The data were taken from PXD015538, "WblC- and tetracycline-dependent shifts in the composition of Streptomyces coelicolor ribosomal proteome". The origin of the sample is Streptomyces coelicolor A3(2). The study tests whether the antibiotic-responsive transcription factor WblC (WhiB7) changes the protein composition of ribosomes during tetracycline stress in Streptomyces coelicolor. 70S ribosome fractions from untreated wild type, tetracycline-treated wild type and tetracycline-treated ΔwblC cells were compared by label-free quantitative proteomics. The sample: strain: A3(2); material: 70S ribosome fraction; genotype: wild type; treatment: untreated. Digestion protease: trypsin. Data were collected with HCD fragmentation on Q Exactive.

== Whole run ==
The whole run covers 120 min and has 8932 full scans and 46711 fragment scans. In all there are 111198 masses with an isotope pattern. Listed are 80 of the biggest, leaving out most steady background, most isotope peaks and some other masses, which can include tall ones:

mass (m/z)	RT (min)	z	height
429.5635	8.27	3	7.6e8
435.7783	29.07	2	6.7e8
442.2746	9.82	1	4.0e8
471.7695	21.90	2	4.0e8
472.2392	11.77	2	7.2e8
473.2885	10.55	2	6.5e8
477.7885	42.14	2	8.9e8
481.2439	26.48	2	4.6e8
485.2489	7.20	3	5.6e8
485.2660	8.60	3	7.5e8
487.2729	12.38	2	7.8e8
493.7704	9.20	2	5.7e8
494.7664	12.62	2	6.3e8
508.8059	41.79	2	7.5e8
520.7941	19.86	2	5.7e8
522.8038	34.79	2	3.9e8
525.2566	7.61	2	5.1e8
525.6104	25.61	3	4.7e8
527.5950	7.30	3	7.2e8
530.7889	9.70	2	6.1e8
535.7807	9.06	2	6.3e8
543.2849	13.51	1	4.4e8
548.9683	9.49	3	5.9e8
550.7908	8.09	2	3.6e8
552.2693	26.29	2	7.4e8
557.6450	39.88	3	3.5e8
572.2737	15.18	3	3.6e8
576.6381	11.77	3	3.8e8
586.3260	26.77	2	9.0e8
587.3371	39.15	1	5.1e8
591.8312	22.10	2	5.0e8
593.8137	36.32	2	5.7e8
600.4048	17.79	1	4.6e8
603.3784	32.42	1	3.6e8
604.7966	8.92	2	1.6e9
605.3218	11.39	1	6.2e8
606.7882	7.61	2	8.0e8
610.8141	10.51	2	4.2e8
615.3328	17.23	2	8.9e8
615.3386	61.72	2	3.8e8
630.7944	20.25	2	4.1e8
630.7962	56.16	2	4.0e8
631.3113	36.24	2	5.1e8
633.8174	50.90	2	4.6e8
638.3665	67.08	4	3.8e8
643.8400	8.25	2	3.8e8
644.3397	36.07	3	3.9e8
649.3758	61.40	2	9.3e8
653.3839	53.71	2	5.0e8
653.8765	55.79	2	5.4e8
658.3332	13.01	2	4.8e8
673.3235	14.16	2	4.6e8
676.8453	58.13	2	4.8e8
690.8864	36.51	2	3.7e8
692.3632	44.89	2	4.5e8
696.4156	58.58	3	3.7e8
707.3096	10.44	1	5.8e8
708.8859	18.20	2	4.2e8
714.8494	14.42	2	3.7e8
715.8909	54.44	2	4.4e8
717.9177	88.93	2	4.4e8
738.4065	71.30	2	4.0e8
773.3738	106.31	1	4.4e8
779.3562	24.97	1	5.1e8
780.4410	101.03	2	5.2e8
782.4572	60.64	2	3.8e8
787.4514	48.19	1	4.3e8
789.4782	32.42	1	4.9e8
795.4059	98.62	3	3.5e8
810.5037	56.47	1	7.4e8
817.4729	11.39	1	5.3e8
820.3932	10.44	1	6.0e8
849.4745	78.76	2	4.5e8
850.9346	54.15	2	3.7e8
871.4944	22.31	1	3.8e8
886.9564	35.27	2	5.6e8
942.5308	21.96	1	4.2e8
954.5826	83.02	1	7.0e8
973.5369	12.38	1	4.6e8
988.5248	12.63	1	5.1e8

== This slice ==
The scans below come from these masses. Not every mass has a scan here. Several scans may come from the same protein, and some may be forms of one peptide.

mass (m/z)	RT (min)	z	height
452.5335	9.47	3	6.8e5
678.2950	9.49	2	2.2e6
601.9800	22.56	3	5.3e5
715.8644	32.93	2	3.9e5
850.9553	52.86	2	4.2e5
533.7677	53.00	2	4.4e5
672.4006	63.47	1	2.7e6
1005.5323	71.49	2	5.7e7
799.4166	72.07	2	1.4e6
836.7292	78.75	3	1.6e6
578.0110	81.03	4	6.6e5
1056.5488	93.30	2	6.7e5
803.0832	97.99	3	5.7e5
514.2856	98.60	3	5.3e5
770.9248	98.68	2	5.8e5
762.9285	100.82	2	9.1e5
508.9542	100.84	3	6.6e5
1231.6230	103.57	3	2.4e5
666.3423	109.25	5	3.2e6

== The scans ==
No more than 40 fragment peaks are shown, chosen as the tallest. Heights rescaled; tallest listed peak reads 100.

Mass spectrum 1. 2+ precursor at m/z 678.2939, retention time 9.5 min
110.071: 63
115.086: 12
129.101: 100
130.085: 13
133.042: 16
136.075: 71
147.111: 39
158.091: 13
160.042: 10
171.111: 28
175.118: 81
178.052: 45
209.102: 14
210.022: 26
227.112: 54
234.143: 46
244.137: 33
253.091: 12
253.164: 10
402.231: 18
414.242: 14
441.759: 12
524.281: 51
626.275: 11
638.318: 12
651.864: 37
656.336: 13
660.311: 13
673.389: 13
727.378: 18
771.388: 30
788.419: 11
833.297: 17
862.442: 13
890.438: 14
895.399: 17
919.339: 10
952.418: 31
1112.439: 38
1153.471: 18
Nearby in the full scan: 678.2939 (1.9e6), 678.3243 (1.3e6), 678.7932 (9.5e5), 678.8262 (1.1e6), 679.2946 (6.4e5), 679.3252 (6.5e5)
Proposed peptide: SRC(cam)GPC(cam)NSYVR
Confidence: almost certain
Runners-up: none found
Marked peaks:
175.12 y1
524.28 y4
638.32 y5
895.40 y7
952.42 y8
1112.44 y9
244.14 b2
919.34 b8
158.09 y1-NH3
227.11 b2-NH3
133.04 C(cam) immonium
136.08 Y immonium

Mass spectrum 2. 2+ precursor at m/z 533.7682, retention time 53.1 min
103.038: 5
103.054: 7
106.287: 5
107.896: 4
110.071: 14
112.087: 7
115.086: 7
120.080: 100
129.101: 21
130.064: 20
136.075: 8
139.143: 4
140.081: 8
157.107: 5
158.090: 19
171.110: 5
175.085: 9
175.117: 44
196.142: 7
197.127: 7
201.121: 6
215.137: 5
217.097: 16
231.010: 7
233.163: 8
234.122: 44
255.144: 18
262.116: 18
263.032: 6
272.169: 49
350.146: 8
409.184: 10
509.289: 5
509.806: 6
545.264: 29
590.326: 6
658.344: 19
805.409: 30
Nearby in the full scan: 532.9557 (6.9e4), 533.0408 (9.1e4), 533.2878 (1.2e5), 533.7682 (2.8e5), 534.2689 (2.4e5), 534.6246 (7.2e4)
Proposed peptide: NFFLGSEPR
Confidence: almost certain
Runners-up: none found
From: Probable ABC sugar transport ATP binding protein (SCO6259, Q9RKT3)
Marked peaks:
175.12 y1
272.17 y2
545.26 y5
658.34 y6
805.41 y7
262.12 b2
409.18 b3
157.11 y1-H2O
158.09 y1-NH3
255.14 y2-NH3
234.12 a2
171.11 int LG
112.09 R-NH3 immonium
120.08 F immonium

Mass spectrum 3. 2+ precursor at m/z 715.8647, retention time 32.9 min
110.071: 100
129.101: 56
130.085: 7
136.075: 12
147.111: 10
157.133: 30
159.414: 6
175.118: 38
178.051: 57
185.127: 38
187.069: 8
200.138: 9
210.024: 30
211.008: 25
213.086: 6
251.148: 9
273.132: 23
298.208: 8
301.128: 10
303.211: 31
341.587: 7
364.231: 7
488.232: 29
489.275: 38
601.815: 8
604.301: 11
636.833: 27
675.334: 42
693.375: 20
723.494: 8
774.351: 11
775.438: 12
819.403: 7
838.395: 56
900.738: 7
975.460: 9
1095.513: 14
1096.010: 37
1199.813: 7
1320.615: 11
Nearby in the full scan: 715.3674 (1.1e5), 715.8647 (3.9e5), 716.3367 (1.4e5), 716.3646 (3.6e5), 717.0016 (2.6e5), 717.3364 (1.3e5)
Proposed peptide: no peptide assigned

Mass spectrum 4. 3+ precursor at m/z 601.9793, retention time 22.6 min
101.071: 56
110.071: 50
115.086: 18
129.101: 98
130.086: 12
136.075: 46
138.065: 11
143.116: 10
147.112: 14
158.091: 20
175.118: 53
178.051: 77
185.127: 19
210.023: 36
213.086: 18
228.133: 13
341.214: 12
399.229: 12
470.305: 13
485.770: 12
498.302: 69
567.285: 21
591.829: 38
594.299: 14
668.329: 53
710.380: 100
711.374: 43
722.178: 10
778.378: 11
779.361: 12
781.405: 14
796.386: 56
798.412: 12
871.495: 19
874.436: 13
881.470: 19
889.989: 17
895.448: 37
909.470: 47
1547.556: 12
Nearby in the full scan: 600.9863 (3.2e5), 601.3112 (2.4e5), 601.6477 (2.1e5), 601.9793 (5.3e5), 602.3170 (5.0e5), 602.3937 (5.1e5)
Proposed peptide: LREVPDAQVQTYQTR
Confidence: almost certain
Runners-up: none found
From: Pyruvate dehydrogenase E1 component (aceE1, Q9S2Q3)
Marked peaks:
175.12 y1
567.29 y4
668.33 y5
796.39 y6
895.45 y7
399.23 b3
498.30 b4
710.38 b6
781.41 b7
909.47 b8
158.09 y1-NH3
778.38 y6-H2O
779.36 y6-NH3
470.31 a4
881.47 a8
213.09 int PD
228.13 int QV
101.07 Q immonium
136.08 Y immonium

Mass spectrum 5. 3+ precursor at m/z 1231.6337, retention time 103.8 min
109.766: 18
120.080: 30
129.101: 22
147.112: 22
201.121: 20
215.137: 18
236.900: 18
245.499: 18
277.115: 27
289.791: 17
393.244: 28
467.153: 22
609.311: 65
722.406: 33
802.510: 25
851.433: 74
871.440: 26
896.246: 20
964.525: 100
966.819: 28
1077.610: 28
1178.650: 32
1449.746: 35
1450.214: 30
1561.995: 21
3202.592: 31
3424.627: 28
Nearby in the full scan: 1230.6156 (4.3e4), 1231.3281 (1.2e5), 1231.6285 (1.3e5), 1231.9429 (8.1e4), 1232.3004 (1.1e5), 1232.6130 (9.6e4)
Proposed peptide: unassigned

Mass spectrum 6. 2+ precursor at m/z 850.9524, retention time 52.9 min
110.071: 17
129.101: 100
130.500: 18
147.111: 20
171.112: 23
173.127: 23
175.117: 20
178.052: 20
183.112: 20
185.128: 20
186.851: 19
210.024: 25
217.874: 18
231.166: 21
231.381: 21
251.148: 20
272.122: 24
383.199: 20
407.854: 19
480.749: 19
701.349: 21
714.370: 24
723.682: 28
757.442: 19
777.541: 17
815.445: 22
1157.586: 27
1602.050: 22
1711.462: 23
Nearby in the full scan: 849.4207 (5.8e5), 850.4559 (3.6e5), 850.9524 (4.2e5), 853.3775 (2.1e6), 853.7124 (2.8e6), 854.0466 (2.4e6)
Proposed peptide: none found

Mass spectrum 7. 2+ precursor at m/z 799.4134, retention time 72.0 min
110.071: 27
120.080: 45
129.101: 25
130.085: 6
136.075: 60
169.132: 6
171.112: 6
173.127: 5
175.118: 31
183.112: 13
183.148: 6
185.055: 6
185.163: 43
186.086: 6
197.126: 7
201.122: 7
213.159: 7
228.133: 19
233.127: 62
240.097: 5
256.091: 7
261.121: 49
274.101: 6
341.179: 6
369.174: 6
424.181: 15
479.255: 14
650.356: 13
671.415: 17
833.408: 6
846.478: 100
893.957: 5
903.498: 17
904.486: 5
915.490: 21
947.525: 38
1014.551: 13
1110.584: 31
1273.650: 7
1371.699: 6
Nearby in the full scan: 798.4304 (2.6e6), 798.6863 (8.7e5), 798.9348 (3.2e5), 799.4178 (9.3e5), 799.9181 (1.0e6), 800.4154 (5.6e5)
Proposed peptide: INPYYTPVGSLAFR
Confidence: highly likely
Runners-up: none found
From: Uncharacterized protein (SCO2593, Q9L1I3)
Marked peaks:
175.12 y1
650.36 y6
846.48 y8
947.53 y9
1110.58 y10
1273.65 y11
228.13 b2
169.13 int PV-CO
173.13 int SL-CO
183.11 int SL-H2O
197.13 int PV
201.12 int SL
233.13 int PY-CO
261.12 int PY
341.18 int PVGS
424.18 int PYY
120.08 F immonium
136.08 Y immonium

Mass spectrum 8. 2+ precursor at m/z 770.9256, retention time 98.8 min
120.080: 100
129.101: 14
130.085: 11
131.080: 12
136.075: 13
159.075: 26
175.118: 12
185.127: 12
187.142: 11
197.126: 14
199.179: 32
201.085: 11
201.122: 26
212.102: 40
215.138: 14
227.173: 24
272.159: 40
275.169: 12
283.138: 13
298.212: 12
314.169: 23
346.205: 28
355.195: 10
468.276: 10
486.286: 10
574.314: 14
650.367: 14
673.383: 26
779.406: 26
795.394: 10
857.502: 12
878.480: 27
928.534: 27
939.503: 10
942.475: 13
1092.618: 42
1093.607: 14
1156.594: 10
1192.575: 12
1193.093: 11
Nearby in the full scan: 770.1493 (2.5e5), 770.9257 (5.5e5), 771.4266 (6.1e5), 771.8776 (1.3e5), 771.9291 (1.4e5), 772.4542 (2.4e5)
Proposed peptide: SALITLVEHALM(ox)AR
Confidence: highly likely
Runners-up: none found
From: ATP/GTP binding protein (cvnD2, O86519)
Marked peaks:
175.12 y1
942.48 y8
1156.59 y10
159.08 b2
272.16 b3
486.29 b5
650.37 y6-CH4SO
779.41 y7-CH4SO
878.48 y8-CH4SO
468.28 b5-H2O
131.08 a2

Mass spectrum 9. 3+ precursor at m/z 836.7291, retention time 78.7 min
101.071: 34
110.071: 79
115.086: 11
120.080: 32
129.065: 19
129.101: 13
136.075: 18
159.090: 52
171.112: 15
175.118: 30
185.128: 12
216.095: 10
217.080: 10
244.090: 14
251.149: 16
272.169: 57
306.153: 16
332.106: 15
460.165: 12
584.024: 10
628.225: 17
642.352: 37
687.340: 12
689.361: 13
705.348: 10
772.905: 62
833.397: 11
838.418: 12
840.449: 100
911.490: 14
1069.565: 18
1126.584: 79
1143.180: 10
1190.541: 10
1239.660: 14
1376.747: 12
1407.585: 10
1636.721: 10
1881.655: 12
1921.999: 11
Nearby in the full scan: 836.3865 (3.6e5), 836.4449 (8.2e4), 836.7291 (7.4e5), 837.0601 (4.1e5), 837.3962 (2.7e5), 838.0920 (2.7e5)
Proposed peptide: GADDTWWMPAHLGGTAPTPEQLR selected as M+1
Confidence: almost certain
Runners-up: none found
From: Acyltransferase (SCO1085, Q9K3R3)
Marked peaks:
175.12 y1
642.35 y5
840.45 y7
911.49 y8
1069.57 y10
1126.58 y11
1239.66 y12
772.91 y15(2+)
838.42 y16(2+)
129.07 b2
244.09 b3
460.17 b5
628.23 b6-H2O
101.07 a2
216.10 a3
171.11 int LG
217.08 int DT
251.15 int HL
306.15 int PAH
332.11 int DDT
110.07 H immonium
159.09 W immonium

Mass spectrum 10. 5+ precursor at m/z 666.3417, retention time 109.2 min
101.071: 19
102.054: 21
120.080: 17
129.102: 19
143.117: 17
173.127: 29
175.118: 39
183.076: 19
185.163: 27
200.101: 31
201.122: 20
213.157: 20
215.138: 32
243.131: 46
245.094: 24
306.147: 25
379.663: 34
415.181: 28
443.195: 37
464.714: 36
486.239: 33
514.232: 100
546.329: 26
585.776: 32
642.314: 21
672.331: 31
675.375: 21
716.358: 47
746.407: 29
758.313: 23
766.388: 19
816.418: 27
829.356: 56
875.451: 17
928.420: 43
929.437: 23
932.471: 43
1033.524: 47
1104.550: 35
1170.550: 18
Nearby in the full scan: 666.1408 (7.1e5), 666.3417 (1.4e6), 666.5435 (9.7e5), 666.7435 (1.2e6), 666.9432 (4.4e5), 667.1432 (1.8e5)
Proposed peptide: not identified

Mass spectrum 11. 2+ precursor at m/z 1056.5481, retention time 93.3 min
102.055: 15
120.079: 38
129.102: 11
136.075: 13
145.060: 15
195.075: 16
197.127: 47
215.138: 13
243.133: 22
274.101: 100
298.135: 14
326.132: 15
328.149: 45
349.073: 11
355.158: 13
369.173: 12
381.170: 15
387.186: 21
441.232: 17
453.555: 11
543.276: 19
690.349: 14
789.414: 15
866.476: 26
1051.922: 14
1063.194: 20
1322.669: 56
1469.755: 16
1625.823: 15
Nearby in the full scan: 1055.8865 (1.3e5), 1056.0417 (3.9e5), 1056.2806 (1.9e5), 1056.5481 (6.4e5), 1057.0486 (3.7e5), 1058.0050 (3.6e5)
Proposed peptide: SGEIVGVFPEATISESFTLK selected as M+1
Confidence: highly likely
Runners-up: none found
From: Acyltransferase (SCO1085, Q9K3R3)
Marked peaks:
1322.67 y12
1469.76 y13
1625.82 y15
145.06 b2
274.10 b3
387.19 b4
543.28 b6
789.41 b8
129.10 y1-H2O
369.17 b4-H2O
197.13 int TI-H2O
215.14 int TI
243.13 int EI
102.06 E immonium
120.08 F immonium

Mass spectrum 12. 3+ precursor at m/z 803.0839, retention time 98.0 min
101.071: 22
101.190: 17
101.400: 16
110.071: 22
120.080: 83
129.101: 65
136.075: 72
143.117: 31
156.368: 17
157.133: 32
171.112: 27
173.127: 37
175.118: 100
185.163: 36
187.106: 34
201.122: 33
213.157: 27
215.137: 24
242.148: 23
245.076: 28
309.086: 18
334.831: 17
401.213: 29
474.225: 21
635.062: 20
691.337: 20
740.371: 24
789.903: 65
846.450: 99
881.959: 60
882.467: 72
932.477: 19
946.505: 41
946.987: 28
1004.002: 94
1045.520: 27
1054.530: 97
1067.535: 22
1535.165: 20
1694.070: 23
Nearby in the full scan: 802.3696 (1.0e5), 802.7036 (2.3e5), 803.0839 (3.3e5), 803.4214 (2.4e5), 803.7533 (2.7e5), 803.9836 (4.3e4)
Proposed peptide: VSITDEALVQAATLADRYISDR
Confidence: highly likely
Runners-up: none found
From: Clp-family ATP-binding protease (SCO3373, Q9S6T8)
Marked peaks:
175.12 y1
740.37 y13(2+)
789.90 y14(2+)
846.45 y15(2+)
881.96 y16(2+)
946.51 y17(2+)
1004.00 y18(2+)
1054.53 y19(2+)
187.11 b2
1045.52 y19-H2O(2+)
173.13 int SI-CO
185.16 int LV-CO
201.12 int SI
213.16 int LV
215.14 int IT
245.08 int DE
101.07 Q immonium
136.08 Y immonium
882.47 y16(2+) isotope

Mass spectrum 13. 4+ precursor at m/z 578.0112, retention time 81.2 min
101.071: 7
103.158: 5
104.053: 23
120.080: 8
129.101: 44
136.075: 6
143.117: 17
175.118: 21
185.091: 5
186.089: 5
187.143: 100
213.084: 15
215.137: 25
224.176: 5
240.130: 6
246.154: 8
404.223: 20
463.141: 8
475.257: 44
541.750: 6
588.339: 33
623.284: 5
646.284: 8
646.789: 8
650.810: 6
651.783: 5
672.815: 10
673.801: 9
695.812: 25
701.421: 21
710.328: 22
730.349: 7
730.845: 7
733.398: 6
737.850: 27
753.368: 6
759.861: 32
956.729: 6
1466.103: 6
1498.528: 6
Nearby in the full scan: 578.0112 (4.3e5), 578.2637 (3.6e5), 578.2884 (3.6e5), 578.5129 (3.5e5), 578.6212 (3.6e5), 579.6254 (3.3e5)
Proposed peptide: unknown

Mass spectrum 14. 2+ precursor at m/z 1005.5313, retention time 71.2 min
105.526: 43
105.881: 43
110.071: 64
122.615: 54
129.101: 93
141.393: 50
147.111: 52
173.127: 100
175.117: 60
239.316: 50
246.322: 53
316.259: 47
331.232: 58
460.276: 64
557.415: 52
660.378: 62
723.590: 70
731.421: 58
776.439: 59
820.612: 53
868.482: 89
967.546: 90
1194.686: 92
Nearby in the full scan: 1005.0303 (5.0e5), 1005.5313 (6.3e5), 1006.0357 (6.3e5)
Proposed peptide: none found

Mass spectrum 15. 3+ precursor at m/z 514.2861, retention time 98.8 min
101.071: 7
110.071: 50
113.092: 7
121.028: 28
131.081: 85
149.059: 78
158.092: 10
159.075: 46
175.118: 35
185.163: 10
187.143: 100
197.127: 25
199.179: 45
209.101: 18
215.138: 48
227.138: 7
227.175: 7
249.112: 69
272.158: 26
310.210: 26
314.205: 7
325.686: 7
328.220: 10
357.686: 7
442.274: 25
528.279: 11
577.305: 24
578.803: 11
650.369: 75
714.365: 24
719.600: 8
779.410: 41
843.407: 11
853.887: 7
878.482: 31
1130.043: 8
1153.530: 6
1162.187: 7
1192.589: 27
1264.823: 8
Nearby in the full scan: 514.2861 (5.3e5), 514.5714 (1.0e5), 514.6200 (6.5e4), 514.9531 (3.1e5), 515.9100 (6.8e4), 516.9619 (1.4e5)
The same neutral mass as scan 8, at another charge and at about the same time. Shared peaks include scan 8's b2, b3 and y1.
Proposed peptide: SALITLVEHALM(ox)AR
Confidence: almost certain
Runners-up: none found
From: ATP/GTP binding protein (cvnD2, O86519)
Marked peaks:
175.12 y1
577.31 y5
714.37 y6
357.69 y6(2+)
843.41 y7
528.28 y9(2+)
578.80 y10(2+)
159.08 b2
272.16 b3
158.09 y1-NH3
442.27 y4-CH4SO
650.37 y6-CH4SO
325.69 y6-CH4SO(2+)
779.41 y7-CH4SO
878.48 y8-CH4SO
131.08 a2
310.21 int LIT-H2O
314.21 int TLV
328.22 int LIT
110.07 H immonium

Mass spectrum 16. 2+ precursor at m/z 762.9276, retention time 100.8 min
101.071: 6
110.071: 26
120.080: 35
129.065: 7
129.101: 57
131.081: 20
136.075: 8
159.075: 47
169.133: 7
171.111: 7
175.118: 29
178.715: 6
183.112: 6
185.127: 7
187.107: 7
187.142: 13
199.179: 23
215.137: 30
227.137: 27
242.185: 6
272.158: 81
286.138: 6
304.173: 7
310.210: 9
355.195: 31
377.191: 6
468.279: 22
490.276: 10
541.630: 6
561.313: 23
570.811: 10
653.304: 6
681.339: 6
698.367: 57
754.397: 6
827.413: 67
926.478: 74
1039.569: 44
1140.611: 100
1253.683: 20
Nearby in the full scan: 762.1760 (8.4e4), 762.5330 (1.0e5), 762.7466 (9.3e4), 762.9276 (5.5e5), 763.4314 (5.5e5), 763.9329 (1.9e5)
Against scan 15, this peptide measures about 16.00 Da lighter. Recurring here: that scan's b2, b3 and y1. Moved by the same mass, divided by the ion's charge: that scan's y5 to 561.31, y6 to 698.37, y7 to 827.41, y10(2+) to 570.81.
Proposed peptide: SALITLVEHALMAR
Confidence: almost certain
Runners-up: none found
From: ATP/GTP binding protein (cvnD2, O86519)
Marked peaks:
175.12 y1
377.19 y3
490.28 y4
561.31 y5
698.37 y6
827.41 y7
926.48 y8
1039.57 y9
1140.61 y10
570.81 y10(2+)
1253.68 y11
159.08 b2
272.16 b3
681.34 y6-NH3
468.28 b5-H2O
131.08 a2
185.13 int AL
187.14 int IT-CO
215.14 int IT
110.07 H immonium

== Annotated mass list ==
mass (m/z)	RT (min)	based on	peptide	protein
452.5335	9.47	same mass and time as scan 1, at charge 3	SRC(cam)GPC(cam)NSYVR	-
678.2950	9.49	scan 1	SRC(cam)GPC(cam)NSYVR	-
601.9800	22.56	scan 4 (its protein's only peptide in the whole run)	LREVPDAQVQTYQTR	aceE1 (rests on one peptide)
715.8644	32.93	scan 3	not assigned	-
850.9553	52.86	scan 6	not assigned	-
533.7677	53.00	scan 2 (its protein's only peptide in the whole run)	NFFLGSEPR	Probable ABC sugar transport ATP binding protein (Q9RKT3) (rests on one peptide)
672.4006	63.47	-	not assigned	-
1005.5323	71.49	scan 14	not assigned	-
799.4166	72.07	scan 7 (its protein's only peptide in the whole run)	INPYYTPVGSLAFR	Uncharacterized protein (Q9L1I3) (rests on one peptide)
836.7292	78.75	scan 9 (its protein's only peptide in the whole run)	GADDTWWMPAHLGGTAPTPEQLR selected as M+1	Acyltransferase (Q9K3R3) (rests on one peptide)
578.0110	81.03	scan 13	not assigned	-
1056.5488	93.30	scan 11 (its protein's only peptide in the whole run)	SGEIVGVFPEATISESFTLK selected as M+1	Acyltransferase (Q9K3R3) (rests on one peptide)
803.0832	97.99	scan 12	VSITDEALVQAATLADRYISDR	Clp-family ATP-binding protease (Q9S6T8)
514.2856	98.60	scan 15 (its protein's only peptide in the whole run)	SALITLVEHALM(ox)AR	cvnD2 (rests on one peptide)
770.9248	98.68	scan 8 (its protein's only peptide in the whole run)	SALITLVEHALM(ox)AR	cvnD2 (rests on one peptide)
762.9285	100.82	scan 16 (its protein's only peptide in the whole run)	SALITLVEHALMAR	cvnD2 (rests on one peptide)
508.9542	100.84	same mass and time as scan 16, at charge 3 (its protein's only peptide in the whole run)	SALITLVEHALMAR	cvnD2 (rests on one peptide)
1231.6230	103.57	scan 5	not assigned	-
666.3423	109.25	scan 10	not assigned	-

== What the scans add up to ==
- Scans 9 and 11: 2 peptides of Acyltransferase (SCO1085, Q9K3R3). These scans cover residues 108-127 and 215-237 of its 242 residues.